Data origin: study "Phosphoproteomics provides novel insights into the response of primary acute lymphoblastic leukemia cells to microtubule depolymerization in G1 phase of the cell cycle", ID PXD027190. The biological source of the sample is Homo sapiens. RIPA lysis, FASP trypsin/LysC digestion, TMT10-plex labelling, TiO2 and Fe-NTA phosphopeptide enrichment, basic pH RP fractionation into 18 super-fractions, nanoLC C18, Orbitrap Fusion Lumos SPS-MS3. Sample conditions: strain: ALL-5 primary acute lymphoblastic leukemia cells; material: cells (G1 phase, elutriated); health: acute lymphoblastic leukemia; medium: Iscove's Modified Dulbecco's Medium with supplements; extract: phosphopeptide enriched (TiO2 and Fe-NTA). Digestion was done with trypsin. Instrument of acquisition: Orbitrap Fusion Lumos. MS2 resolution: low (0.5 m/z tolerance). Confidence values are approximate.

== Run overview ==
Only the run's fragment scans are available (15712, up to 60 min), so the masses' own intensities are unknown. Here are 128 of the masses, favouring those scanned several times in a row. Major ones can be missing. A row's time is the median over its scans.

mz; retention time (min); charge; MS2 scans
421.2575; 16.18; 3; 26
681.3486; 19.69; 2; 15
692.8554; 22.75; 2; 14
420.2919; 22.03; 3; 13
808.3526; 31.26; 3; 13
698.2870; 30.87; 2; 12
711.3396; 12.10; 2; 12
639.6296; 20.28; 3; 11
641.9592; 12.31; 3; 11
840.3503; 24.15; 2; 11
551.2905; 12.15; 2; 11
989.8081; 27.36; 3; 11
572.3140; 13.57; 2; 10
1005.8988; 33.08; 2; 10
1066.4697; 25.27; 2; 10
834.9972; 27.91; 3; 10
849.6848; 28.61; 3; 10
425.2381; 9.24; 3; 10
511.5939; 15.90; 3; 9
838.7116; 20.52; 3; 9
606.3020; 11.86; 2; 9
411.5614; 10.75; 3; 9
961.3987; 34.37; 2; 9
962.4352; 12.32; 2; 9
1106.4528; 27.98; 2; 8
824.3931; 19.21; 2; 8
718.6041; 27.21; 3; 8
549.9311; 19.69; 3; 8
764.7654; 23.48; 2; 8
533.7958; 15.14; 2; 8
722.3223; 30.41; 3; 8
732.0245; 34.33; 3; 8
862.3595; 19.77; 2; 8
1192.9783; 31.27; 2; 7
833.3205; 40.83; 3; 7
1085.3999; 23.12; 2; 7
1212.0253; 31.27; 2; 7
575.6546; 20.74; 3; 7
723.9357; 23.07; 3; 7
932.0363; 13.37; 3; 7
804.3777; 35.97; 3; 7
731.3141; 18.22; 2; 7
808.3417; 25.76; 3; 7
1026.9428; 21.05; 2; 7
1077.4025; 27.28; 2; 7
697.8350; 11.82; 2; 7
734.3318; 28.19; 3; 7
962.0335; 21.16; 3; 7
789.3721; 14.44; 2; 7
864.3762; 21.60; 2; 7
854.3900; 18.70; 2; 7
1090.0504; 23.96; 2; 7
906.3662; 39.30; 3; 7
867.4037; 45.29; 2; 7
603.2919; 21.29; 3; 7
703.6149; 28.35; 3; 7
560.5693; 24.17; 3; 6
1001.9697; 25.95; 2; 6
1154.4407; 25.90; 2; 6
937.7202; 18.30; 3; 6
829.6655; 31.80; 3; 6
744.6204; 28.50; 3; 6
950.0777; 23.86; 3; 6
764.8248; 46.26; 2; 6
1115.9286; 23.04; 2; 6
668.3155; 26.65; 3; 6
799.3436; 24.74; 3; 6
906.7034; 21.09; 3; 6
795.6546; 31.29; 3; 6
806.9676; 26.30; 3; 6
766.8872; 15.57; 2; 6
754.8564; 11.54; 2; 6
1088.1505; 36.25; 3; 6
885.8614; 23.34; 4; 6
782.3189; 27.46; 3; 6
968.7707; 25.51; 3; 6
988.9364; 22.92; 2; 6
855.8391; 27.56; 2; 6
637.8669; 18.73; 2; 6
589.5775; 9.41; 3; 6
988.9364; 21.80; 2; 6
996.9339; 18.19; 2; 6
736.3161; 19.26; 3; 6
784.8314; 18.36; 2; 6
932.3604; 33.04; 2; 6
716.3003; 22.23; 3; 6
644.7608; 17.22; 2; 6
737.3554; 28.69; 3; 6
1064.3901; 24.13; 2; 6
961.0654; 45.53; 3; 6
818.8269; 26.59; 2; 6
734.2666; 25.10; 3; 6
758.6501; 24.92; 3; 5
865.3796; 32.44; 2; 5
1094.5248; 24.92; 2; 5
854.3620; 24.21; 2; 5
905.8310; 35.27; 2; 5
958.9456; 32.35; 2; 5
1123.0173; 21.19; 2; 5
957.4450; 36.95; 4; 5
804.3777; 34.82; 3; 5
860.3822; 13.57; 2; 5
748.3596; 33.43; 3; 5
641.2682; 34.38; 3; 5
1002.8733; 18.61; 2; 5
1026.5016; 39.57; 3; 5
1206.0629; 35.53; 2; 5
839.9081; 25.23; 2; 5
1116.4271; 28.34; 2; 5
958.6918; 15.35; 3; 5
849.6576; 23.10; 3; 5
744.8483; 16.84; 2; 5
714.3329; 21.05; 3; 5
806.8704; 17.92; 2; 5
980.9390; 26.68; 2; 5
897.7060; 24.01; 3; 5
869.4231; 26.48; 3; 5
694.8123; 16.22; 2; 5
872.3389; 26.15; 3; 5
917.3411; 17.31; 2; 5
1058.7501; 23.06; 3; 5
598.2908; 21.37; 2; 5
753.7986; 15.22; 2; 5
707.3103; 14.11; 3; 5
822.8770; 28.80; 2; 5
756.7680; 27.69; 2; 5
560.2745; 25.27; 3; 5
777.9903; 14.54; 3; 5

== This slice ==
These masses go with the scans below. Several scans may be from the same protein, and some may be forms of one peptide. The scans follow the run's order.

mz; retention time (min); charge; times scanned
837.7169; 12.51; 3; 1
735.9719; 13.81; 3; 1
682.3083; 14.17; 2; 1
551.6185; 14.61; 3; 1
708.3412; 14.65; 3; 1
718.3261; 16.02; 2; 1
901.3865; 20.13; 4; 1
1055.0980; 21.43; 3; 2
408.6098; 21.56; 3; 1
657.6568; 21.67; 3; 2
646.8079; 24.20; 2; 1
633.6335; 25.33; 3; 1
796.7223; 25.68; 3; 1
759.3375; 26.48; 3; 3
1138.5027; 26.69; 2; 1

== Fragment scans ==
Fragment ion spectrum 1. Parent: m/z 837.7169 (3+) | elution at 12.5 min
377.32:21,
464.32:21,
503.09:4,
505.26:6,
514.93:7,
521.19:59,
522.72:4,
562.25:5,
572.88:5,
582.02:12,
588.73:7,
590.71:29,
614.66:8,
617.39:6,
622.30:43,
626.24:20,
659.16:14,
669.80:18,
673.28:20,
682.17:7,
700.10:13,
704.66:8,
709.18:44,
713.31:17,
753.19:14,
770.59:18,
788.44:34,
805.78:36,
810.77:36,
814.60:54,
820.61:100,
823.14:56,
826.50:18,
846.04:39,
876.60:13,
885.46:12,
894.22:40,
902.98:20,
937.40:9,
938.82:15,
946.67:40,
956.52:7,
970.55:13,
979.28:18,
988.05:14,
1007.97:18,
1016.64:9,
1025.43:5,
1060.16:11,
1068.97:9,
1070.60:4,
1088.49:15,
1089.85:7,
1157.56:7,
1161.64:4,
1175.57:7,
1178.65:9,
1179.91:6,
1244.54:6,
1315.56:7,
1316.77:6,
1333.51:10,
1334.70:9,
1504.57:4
Assigned peaks: y5 = 788.44 | y12 2+ = 709.18 | y17 2+ = 946.67 | b13 2+ = 713.31 | y6-NH3 = 885.46 | y8-NH3 = 1070.60
Likeliest peptide: (tmt)-NSTSSTSNSSAGNNANSTGS(ph)K(tmt)
Match probability: 0.45
Other possibilities: (tmt)-NSTSSTSNSSAGNNANS(ph)TGSK(tmt) (0.15); (tmt)-NSTS(ph)STSNSSAGNNANSTGSK(tmt) (0.05); (tmt)-NS(ph)TSSTSNSSAGNNANSTGSK(tmt) (0.05)
Same sequence; the site is what is uncertain.
From: LIM domain-binding protein 2 (LDB2, O43679), if the peptide is right

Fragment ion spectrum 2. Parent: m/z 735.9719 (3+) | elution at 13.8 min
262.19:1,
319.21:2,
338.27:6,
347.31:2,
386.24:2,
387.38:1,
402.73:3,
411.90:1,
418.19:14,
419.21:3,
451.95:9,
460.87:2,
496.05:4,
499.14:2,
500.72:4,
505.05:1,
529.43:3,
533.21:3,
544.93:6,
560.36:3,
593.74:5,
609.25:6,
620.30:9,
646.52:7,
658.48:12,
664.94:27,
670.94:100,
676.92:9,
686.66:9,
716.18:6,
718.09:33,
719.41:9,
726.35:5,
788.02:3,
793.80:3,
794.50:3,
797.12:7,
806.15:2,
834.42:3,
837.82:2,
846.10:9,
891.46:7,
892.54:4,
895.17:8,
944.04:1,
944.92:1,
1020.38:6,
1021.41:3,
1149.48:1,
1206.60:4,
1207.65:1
Assigned peaks: y2 +SR = 262.19 | y3 +G = 319.21 | y5 +DV = 533.21 | y6 +S = 620.30 | y7 +V = 719.41 | y8 +D = 834.42 | y9 +G = 891.46 | y10 +E = 1020.38 | y11 +E = 1149.48 | y12 +G = 1206.60 | b1 +(tmt)-R = 386.24 | b5 2+ = 500.72 | b7 2+ +GE = 593.74 | b8 2+ +E = 658.48 | b9 2+ +G = 686.66 | b5-H3PO4 2+ = 451.95 | b7-H3PO4 2+ = 544.93 | b8-H3PO4 2+ = 609.25 | b13-H3PO4 2+ = 846.10 | y4 or y8 2+ = 418.19 | b13 2+ or b14-H3PO4 2+ = 895.17 | y9 M+1 = 892.54 | y10 M+1 = 1021.41 | y12 M+1 = 1207.65
Likeliest peptide: (tmt)-RHS(ph)T(ph)EGEEGDVSDVGSR
Match probability: 0.99
Other possibilities: none
From: F-box only protein 41 (FBXO41, Q8TF61)

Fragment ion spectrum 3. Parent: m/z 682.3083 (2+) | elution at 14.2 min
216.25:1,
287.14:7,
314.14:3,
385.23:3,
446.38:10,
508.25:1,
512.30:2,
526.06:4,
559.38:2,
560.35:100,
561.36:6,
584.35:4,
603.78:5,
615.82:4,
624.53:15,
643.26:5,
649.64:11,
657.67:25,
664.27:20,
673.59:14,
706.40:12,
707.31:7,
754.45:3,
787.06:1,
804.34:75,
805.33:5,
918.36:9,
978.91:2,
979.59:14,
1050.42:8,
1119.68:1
Assigned peaks: y2 +S(ph)Q = 314.14 | y3 +A = 385.23 | y7 = 804.34 | y8 +N = 918.36 | b2 +(tmt)-SE = 446.38 | b3 +N = 560.35 | b5 +PP = 754.45 | b7 +PQ = 979.59 | y2-H3PO4 = 216.25 | y3-H3PO4 = 287.14 | y5-H3PO4 = 512.30 | y7-H3PO4 = 706.40 | b9-H3PO4 = 1119.68 | precursor-H2O 2+ = 673.59 | b3 M+1 = 561.36 | y7 M+1 = 805.33
Likeliest peptide: (tmt)-SENPPPQAS(ph)Q
Match probability: 0.99
Other possibilities: none
From: LIM domain-binding protein 2 (LDB2, O43679)

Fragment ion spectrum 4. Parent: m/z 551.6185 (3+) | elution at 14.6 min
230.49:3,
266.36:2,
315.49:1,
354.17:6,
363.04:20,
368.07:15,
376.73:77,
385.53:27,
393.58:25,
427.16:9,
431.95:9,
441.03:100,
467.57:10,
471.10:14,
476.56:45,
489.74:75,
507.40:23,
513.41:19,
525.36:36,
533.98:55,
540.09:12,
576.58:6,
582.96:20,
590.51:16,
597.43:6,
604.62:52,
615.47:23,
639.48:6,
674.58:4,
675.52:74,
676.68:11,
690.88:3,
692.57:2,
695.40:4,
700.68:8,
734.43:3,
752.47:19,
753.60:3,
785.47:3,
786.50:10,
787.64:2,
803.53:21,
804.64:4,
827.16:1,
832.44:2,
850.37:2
Assigned peaks: y3 +DIK(tmt) = 604.62 | y4 +A = 675.52 | y5 +Q = 803.53 | y6 2+ +H = 471.10 | b6 = 850.37 | b8 2+ +QA = 525.36 | b9 2+ +D = 582.96 | b10 2+ +I = 639.48 | y5-H2O 2+ = 393.58 | b5-H3PO4 = 615.47 | b5-H2O = 695.40 | b7-H3PO4 2+ = 441.03 | b8-H3PO4 2+ = 476.56 | b9-H3PO4 2+ = 533.98 | b10-H3PO4 2+ = 590.51 | y1 or b6-H3PO4 2+ = 376.73 | y2 or b7 2+ = 489.74 | y4 M+1 = 676.68 | y5 M+1 = 804.64
Likeliest peptide: (tmt)-S(ph)ASASHQADIK(tmt)
Match probability: 0.50
Other possibilities: (tmt)-SAS(ph)ASHQADIK(tmt) (0.45)
Same sequence; the site is what is uncertain.
From: Delta(14)-sterol reductase LBR (LBR, Q14739)

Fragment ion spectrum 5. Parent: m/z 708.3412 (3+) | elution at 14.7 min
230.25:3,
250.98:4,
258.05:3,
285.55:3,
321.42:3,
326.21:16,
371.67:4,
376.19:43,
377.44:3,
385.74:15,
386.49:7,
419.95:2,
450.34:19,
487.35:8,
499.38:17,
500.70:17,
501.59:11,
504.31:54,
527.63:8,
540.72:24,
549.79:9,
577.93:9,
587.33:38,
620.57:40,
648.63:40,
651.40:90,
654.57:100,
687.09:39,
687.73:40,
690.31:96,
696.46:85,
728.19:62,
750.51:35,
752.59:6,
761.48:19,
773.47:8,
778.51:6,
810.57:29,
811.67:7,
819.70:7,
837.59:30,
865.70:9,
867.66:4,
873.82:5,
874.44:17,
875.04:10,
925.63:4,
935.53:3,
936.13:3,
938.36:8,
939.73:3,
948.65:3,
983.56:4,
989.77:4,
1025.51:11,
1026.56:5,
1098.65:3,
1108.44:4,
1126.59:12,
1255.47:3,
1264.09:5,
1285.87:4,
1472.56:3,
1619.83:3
Assigned peaks: y1 +K(tmt) = 376.19 | y2 +Q = 504.31 | y3 +M(ox) = 651.40 | y3 2+ = 326.21 | y4 +V = 750.51 | y5 +S = 837.59 | y6 +T = 938.36 | y7 +S = 1025.51 | y8 +T = 1126.59 | b6 2+ = 499.38 | b7 +T = 1098.65 | b7 2+ = 549.79 | b10 2+ +STS = 687.09 | b11 +V = 1472.56 | b12 +M(ox) = 1619.83 | b12 2+ = 810.57 | b13 2+ +Q = 874.44 | y2-NH3 = 487.35 | b4-H3PO4 2+ = 321.42 | b5-H3PO4 2+ = 385.74 | b6-H3PO4 2+ = 450.34 | b7-H3PO4 2+ = 500.70 | b7-H2O 2+ = 540.72 | b12-H3PO4 2+ = 761.48 | b13-H2O 2+ or b13-NH3 2+ = 865.70 | y7 M+1 = 1026.56
Likeliest peptide: (tmt)-RDAS(ph)EETSTSVM(ox)QK(tmt)
Match probability: 0.99
Other possibilities: none
From: Nonsense-mediated mRNA decay factor SMG9 (SMG9, Q9H0W8)

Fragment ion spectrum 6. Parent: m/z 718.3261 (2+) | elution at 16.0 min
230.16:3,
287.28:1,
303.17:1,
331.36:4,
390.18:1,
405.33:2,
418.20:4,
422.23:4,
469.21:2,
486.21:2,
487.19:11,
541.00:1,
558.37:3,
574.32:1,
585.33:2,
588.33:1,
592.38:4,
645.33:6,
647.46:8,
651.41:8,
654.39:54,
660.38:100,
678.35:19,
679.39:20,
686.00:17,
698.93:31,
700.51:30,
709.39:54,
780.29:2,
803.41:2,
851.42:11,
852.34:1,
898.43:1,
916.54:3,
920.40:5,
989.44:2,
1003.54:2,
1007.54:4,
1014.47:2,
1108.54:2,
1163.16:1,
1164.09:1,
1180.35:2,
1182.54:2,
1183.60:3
Assigned peaks: y3 +SC(cam)R = 422.23 | y5 +GL = 592.38 | y6 +S = 679.39 | y7 +T = 780.29 | y8 +A = 851.42 | b1 +(tmt)-T = 331.36 | b2 +S = 418.20 | b3 +S(ph) = 585.33 | b8 = 1014.47 | y3-NH3 = 405.33 | y9-H3PO4 = 920.40 | y10-H3PO4 = 1007.54 | b3-H3PO4 = 487.19 | b4-H3PO4 = 558.37 | b7-H3PO4 = 803.41 | b8-H3PO4 = 916.54 | b9-H3PO4 = 1003.54 | precursor-H2O 2+ = 709.39 | y8 M+1 = 852.34
Likeliest peptide: (tmt)-TSS(ph)ATSGLSC(cam)R
Match probability: 0.95
Other possibilities: none
From: Cilia- and flagella-associated protein 97 (CFAP97, Q9P2B7)

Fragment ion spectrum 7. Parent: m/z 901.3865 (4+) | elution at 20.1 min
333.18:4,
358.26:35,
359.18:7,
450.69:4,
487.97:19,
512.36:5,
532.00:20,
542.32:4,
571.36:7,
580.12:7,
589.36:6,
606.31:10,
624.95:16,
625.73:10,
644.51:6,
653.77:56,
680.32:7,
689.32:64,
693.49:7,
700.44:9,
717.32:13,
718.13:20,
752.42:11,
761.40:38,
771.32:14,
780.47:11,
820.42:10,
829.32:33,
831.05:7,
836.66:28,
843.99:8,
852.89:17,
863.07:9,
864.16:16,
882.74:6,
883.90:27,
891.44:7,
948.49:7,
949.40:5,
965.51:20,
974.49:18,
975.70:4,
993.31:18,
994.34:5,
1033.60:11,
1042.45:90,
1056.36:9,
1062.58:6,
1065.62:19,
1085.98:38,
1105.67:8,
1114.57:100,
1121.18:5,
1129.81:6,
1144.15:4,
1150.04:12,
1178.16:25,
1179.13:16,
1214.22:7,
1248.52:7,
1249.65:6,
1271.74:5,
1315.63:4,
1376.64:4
Assigned peaks: y3 +ASR = 333.18 | y6 +SAD = 606.31 | y7 +S = 693.49 | y10 +PPS = 974.49 | y10 2+ = 487.97 | y16 2+ = 829.32 | y24 2+ = 1178.16 | b1 +(tmt)-Q = 358.26 | b3 +PG = 512.36 | b5 +ST = 700.44 | b6 +A = 771.32 | b8 +QY = 1062.58 | b8 2+ = 532.00 | b10 +DA = 1248.52 | b10 2+ = 624.95 | b12 +GA = 1376.64 | y8 or y15 2+ = 780.47 | y19 2+ or y20-H3PO4 2+ = 993.31 | b1 M+1 = 359.18 | b10 M+1 = 1249.65
Likeliest peptide: (tmt)-QPGSTAQYDAGAGSPEAEPTDSDS(ph)PPSSSADASR
Match probability: 0.50
Other possibilities: (tmt)-QPGSTAQYDAGAGS(ph)PEAEPTDSDSPPSSSADASR (0.45)
Same sequence; the site is what is uncertain.
From: Cyclin-G-associated kinase (GAK, O14976)

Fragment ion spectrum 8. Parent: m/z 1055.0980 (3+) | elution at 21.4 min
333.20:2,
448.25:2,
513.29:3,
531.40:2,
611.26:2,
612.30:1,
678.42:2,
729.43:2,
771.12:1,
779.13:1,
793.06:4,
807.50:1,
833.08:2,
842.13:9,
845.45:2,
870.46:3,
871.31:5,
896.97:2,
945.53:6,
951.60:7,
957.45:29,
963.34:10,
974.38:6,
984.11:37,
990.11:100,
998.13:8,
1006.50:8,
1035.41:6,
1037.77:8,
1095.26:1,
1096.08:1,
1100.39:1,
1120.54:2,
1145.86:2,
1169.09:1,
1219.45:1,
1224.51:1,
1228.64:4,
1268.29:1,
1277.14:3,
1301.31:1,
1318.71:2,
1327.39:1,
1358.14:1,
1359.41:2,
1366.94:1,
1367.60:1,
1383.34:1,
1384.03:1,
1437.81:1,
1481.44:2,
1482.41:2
Assigned peaks: -
Likeliest peptide: no reliable match

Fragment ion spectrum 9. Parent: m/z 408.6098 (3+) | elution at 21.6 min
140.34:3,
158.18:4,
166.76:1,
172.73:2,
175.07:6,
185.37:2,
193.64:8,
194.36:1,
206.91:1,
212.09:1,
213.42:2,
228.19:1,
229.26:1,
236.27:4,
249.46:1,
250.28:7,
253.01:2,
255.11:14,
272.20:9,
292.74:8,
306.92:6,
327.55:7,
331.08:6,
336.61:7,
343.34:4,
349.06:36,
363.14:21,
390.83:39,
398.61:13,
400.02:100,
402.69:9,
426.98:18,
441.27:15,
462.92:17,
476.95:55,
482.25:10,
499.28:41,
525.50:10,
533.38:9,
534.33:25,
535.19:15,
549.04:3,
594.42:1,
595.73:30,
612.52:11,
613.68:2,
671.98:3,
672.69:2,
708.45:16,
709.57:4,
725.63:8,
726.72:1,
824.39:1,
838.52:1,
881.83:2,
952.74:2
Assigned peaks: y1 +R = 175.07 | y2 +P = 272.20 | y3 +A = 343.34 | y4 +G = 400.02 | b1 2+ +(tmt)-R = 193.64 | b6 = 881.83 | b6 2+ = 441.27 | b7 +A = 952.74 | b7 2+ = 476.95 | b8 2+ +P = 525.50 | y1-NH3 = 158.18 | y2-NH3 = 255.11 | y7 2+ or b4 2+ = 363.14 | b2-NH3 or y5-NH3 = 482.25 | y5 or b2 = 499.28 | b3 or y6 = 612.52 | y7-NH3 or b4-NH3 = 708.45 | b4 or y7 = 725.63 | precursor-H2O 3+ = 402.69
Likeliest peptide: (tmt)-RLLLVGAPR
Match probability: 0.99
Other possibilities: none
From: Integrin alpha-6 (ITGA6, P23229)

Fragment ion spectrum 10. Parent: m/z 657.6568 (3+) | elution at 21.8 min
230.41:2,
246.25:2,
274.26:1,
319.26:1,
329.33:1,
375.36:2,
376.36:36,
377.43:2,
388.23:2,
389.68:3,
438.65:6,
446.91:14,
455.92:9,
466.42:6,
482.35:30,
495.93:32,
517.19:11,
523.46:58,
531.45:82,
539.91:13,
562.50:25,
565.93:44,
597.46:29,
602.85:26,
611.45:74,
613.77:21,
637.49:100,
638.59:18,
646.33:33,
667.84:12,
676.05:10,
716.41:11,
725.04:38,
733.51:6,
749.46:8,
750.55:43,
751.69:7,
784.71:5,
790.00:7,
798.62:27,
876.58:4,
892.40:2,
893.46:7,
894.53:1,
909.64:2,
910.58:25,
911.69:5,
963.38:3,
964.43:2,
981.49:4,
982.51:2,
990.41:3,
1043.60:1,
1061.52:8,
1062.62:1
Assigned peaks: y1 +K(tmt) = 376.36 | y2 +F = 523.46 | y3 +N = 637.49 | y4 +I = 750.55 | y5 +C(cam) = 910.58 | y5 2+ = 455.92 | y6 +A = 981.49 | b1 +(tmt)-V = 329.33 | b2 +H = 466.42 | b5 +S(ph)EN = 876.58 | b6 +N = 990.41 | b6 2+ = 495.93 | b7 +A = 1061.52 | b7 2+ = 531.45 | b8 2+ +C(cam) = 611.45 | b9 2+ +I = 667.84 | b10 2+ +N = 725.04 | b11 2+ +F = 798.62 | y4-NH3 = 733.51 | y5-NH3 = 893.46 | b5-H3PO4 2+ = 389.68 | b6-H3PO4 2+ = 446.91 | b7-H3PO4 2+ = 482.35 | b8-H3PO4 2+ = 562.50 | b10-H3PO4 2+ = 676.05 | b11-H3PO4 2+ = 749.46 | y1 M+1 = 377.43 | y3 M+1 = 638.59 | y4 M+1 = 751.69 | y5-NH3 M+1 = 894.53 | y5 M+1 = 911.69 | y6 M+1 = 982.51 | b7 M+1 = 1062.62
Likeliest peptide: (tmt)-VHS(ph)ENNAC(cam)INFK(tmt)
Match probability: 0.99
Other possibilities: none
From: Cyclin-dependent kinase 14 (CDK14, O94921)

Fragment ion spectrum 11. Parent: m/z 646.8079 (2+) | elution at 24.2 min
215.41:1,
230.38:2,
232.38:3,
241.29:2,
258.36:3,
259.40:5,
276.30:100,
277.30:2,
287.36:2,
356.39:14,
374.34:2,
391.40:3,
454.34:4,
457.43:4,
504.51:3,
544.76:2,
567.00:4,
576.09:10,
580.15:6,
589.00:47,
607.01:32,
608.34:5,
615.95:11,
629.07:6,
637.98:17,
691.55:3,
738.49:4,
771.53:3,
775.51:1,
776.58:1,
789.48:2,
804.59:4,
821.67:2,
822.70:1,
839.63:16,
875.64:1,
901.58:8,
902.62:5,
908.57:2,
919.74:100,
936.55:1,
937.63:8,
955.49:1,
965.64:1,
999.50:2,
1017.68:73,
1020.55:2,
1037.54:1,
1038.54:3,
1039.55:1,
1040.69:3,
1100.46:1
Assigned peaks: y2 +TR = 276.30 | y3 +D = 391.40 | y4 +L = 504.51 | y6 +SF = 738.49 | y7 +T = 839.63 | b1 +(tmt)-G = 287.36 | b2 +S(ph) = 454.34 | b5 +TSF = 789.48 | b6 +L = 902.62 | b7 +D = 1017.68 | y2-H2O = 258.36 | y3-NH3 = 374.34 | y7-H2O = 821.67 | y8-H3PO4 = 908.57 | b2-H3PO4 = 356.39 | b3-H3PO4 = 457.43 | b5-H3PO4 = 691.55 | b5-H2O = 771.53 | b6-H3PO4 = 804.59 | b7-H3PO4 = 919.74 | b7-H2O = 999.50 | precursor-H2O 2+ = 637.98 | y7-H2O M+1 = 822.70
Likeliest peptide: (tmt)-GS(ph)TSFLDTR
Match probability: 0.99
Other possibilities: none
From: Carabin (TBC1D10C, Q8IV04)

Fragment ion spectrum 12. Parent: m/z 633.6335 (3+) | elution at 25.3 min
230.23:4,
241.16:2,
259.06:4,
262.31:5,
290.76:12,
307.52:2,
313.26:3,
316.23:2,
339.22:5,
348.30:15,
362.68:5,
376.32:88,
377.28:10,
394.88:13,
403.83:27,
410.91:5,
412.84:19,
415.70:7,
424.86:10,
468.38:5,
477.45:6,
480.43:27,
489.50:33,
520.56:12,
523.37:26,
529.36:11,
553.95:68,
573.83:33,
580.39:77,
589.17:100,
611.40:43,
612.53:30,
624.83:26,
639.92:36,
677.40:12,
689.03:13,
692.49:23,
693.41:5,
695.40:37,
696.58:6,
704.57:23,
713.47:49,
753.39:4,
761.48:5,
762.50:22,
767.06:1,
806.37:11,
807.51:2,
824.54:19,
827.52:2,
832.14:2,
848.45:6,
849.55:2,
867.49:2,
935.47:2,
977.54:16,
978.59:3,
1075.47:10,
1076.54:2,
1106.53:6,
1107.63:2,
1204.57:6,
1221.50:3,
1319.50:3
Assigned peaks: y1 +K(tmt) = 376.32 | y2 +M(ox) = 523.37 | y2 2+ = 262.31 | y3 +G = 580.39 | y3 2+ = 290.76 | y4 +D = 695.40 | y4 2+ = 348.30 | y5 +E = 824.54 | y5 2+ = 412.84 | y6 2+ +E = 477.45 | y7 2+ +S = 520.56 | b2 +(tmt)-YS = 480.43 | b4 +IV = 692.49 | b7 +S(ph)SE = 1075.47 | b8 +E = 1204.57 | b9 +D = 1319.50 | b10 2+ +G = 689.03 | b11 2+ +M(ox) = 762.50 | y4-H2O = 677.40 | y5-H2O = 806.37 | y6-H2O = 935.47 | y6-H2O 2+ = 468.38 | b5-H3PO4 = 761.48 | b6-H3PO4 = 848.45 | b6-H3PO4 2+ = 424.86 | b7-H3PO4 = 977.54 | b7-H3PO4 2+ = 489.50 | b7-H2O 2+ = 529.36 | b8-H3PO4 = 1106.53 | b8-H3PO4 2+ = 553.95 | b9-H3PO4 = 1221.50 | b9-H3PO4 2+ = 611.40 | b10-H3PO4 2+ = 639.92 | b11-H3PO4 2+ = 713.47 | b11-H2O 2+ = 753.39 | y1 M+1 = 377.28 | b4 M+1 = 693.41 | y4 M+1 = 696.58 | b6-H3PO4 M+1 = 849.55 | b7-H3PO4 M+1 = 978.59 | b7 M+1 = 1076.54 | b8-H3PO4 M+1 = 1107.63
Likeliest peptide: (tmt)-YSIVS(ph)SEEDGM(ox)K(tmt)
Match probability: 0.95
Other possibilities: none
From: Inward rectifier potassium channel 2 (KCNJ2, P63252)

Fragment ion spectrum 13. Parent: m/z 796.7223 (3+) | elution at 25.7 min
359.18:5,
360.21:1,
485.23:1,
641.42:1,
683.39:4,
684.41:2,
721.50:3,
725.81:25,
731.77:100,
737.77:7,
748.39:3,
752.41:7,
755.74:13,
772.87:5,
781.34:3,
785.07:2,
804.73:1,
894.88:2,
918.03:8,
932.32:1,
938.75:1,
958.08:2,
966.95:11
Assigned peaks: y3 +PSR = 359.18 | y7 = 781.34 | b4 = 641.42 | y5-H3PO4 = 485.23 | y7-H3PO4 = 683.39 | b13-H3PO4 2+ = 755.74 | b17-H3PO4 2+ = 966.95 | y3 M+1 = 360.21
Likeliest peptide: (tmt)-SPQVLGSSLSVRS(ph)PTGS(ph)PSR
Match probability: 0.30
Other possibilities: (tmt)-S(ph)PQVLGSSLSVRSPTGS(ph)PSR (0.30); (tmt)-SPQVLGS(ph)SLSVRSPTGS(ph)PSR (0.05); (tmt)-SPQVLGSS(ph)LSVRSPTGS(ph)PSR (0.05)
Same sequence; the site is what is uncertain.
From: B-cell CLL/lymphoma 9-like protein (BCL9L, Q86UU0), if the peptide is right

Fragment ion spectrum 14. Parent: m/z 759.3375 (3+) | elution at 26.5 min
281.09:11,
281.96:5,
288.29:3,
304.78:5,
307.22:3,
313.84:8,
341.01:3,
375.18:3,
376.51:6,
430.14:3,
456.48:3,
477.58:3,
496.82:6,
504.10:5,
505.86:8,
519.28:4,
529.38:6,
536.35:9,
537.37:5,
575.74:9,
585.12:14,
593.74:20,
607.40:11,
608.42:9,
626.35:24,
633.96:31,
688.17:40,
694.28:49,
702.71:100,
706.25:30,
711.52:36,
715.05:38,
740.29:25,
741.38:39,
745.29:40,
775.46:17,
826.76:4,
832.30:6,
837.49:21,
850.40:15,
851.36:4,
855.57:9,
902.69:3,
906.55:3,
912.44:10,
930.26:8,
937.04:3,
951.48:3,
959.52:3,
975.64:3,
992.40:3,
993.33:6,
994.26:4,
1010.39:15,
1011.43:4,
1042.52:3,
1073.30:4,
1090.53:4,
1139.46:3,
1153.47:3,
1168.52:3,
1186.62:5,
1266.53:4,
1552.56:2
Assigned peaks: y2 +IR = 288.29 | y3 +S = 375.18 | y5 +PG = 529.38 | y6 +P = 626.35 | y6 2+ = 313.84 | y8 +GS(ph) = 850.40 | y9 +C(cam) = 1010.39 | y9 2+ = 505.86 | y13 2+ = 711.52 | b6 = 855.57 | b9 +PSN = 1153.47 | b10 +L = 1266.53 | b10 2+ = 633.96 | b16 2+ = 951.48 | y8-H2O = 832.30 | y9-H3PO4 = 912.44 | y9-H2O = 992.40 | y9-NH3 = 993.33 | y9-H2O 2+ = 496.82 | y11-H3PO4 = 1139.46 | b6-H2O = 837.49 | b10-H3PO4 = 1168.52 | b10-H3PO4 2+ = 585.12 | b16-H3PO4 2+ = 902.69 | b18-H2O 2+ = 1042.52 | y8 M+1 = 851.36 | y9-NH3 M+1 = 994.26
Likeliest peptide: (tmt)-NSSLGS(ph)PSNLC(cam)GS(ph)PPGSIR
Match probability: 0.35
Other possibilities: (tmt)-NS(ph)SLGSPSNLC(cam)GS(ph)PPGSIR (0.30); (tmt)-NSS(ph)LGSPSNLC(cam)GS(ph)PPGSIR (0.20); (tmt)-NSSLGSPS(ph)NLC(cam)GS(ph)PPGSIR (0.15)
Same sequence; the site is what is uncertain.
From: RING finger protein unkempt homolog (UNK, Q9C0B0)

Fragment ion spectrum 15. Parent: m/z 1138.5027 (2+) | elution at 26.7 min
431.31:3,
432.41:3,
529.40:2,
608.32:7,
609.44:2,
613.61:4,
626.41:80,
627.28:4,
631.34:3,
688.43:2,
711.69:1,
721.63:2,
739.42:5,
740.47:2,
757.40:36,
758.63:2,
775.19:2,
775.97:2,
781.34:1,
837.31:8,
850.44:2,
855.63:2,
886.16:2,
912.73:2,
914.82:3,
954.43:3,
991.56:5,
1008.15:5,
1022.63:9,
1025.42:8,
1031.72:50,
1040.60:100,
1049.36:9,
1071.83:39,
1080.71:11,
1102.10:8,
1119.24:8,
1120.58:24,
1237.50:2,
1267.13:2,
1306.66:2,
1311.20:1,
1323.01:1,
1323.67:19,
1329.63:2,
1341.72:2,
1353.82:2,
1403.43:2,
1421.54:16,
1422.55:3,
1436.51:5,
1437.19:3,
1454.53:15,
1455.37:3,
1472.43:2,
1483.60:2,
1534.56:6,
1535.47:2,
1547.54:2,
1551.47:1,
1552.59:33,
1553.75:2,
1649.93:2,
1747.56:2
Assigned peaks: y6 = 626.41 | y8 +GS(ph) = 850.44 | y13 = 1421.54 | b2 +(tmt)-NS = 431.31 | b4 +SL = 631.34 | y6-H2O = 608.32 | y10-H3PO4 = 1025.42 | y13-H3PO4 = 1323.67 | b6-H3PO4 = 757.40 | b6-H2O = 837.31 | b8-NH3 = 1022.63 | b13-H3PO4 = 1552.59 | y6 M+1 = 627.28 | y13 M+1 = 1422.55 | b13-H3PO4 M+1 = 1553.75
Likeliest peptide: (tmt)-NSSLGS(ph)PSNLC(cam)GS(ph)PPGSIR
Match probability: 0.90
Other possibilities: (tmt)-NSSLGSPS(ph)NLC(cam)GS(ph)PPGSIR (0.10)
Same sequence; the site is what is uncertain.
From: RING finger protein unkempt homolog (UNK, Q9C0B0)

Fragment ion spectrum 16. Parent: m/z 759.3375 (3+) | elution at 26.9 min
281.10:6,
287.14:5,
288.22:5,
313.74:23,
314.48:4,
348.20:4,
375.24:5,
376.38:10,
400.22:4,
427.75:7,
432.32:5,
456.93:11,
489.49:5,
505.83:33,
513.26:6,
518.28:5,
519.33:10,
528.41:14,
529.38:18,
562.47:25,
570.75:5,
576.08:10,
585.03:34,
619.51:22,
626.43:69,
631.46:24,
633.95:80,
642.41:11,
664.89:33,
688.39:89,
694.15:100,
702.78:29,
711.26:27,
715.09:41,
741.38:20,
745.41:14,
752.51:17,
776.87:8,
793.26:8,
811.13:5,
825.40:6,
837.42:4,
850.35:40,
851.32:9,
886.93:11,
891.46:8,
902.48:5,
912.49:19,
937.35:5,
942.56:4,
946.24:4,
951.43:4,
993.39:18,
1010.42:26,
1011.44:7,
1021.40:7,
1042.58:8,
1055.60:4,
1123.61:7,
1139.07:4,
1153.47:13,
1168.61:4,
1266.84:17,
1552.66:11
The same neutral mass as scan 15, at another charge and at about the same time. Shared peaks include scan 15's b4, y6 and y8.
Assigned peaks: y3 +SIR = 375.24 | y4 +G = 432.32 | y5 +P = 529.38 | y6 +P = 626.43 | y6 2+ = 313.74 | y7 +S(ph) = 793.26 | y8 +G = 850.35 | y9 +C(cam) = 1010.42 | y9 2+ = 505.83 | y10 +L = 1123.61 | y10 2+ = 562.47 | y11 2+ +N = 619.51 | y13 2+ +PS = 711.26 | b3 +(tmt)-NSS = 518.28 | b4 +L = 631.46 | b5 +G = 688.39 | b9 = 1153.47 | b10 2+ +L = 633.95 | b16 2+ = 951.43 | y7-H3PO4 2+ = 348.20 | y8-H3PO4 = 752.51 | y9-H3PO4 = 912.49 | y9-NH3 = 993.39 | y9-H3PO4 2+ = 456.93 | y10-H3PO4 2+ = 513.26 | b6-H2O = 837.42 | b8-H2O = 1021.40 | b9-H3PO4 = 1055.60 | b9-H3PO4 2+ = 528.41 | b10-H3PO4 = 1168.61 | b10-H3PO4 2+ = 585.03 | b11-H3PO4 2+ = 664.89 | b13-H3PO4 = 1552.66 | b13-H3PO4 2+ = 776.87 | b14-H3PO4 2+ = 825.40 | b16-H3PO4 2+ = 902.48 | b16-H2O 2+ = 942.56 | b17-H3PO4 2+ = 946.24 | b18-H2O 2+ = 1042.58 | y8 M+1 = 851.32 | y9 M+1 = 1011.44
Likeliest peptide: (tmt)-NSSLGS(ph)PSNLC(cam)GS(ph)PPGSIR
Match probability: 0.98
Other possibilities: none
From: RING finger protein unkempt homolog (UNK, Q9C0B0)

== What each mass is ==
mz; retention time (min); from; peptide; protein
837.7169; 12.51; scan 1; (tmt)-NSTSSTSNSSAGNNANSTGS(ph)K(tmt) (only a guess); LDB2, if the peptide is right
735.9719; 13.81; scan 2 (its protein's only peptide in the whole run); (tmt)-RHS(ph)T(ph)EGEEGDVSDVGSR; FBXO41 (rests on one peptide)
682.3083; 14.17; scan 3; (tmt)-SENPPPQAS(ph)Q; LDB2
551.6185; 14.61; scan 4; (tmt)-S(ph)ASASHQADIK(tmt) (site uncertain); LBR
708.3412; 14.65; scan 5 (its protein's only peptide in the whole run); (tmt)-RDAS(ph)EETSTSVM(ox)QK(tmt); SMG9 (rests on one peptide)
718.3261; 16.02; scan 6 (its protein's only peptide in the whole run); (tmt)-TSS(ph)ATSGLSC(cam)R; CFAP97 (rests on one peptide)
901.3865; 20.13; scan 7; (tmt)-QPGSTAQYDAGAGSPEAEPTDSDS(ph)PPSSSADASR (site uncertain); GAK
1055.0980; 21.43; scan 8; unlabelled; -
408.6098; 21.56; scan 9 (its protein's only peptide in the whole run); (tmt)-RLLLVGAPR; ITGA6 (rests on one peptide)
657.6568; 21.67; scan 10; (tmt)-VHS(ph)ENNAC(cam)INFK(tmt); CDK14
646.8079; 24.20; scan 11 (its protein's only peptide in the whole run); (tmt)-GS(ph)TSFLDTR; TBC1D10C (rests on one peptide)
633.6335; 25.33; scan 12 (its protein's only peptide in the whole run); (tmt)-YSIVS(ph)SEEDGM(ox)K(tmt); KCNJ2 (rests on one peptide)
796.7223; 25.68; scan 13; (tmt)-SPQVLGSSLSVRS(ph)PTGS(ph)PSR (only a guess); BCL9L, if the peptide is right
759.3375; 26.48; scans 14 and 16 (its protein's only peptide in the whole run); (tmt)-NSSLGS(ph)PSNLC(cam)GS(ph)PPGSIR; UNK (rests on one peptide)
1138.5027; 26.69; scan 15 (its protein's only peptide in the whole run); (tmt)-NSSLGS(ph)PSNLC(cam)GS(ph)PPGSIR (site uncertain); UNK (rests on one peptide)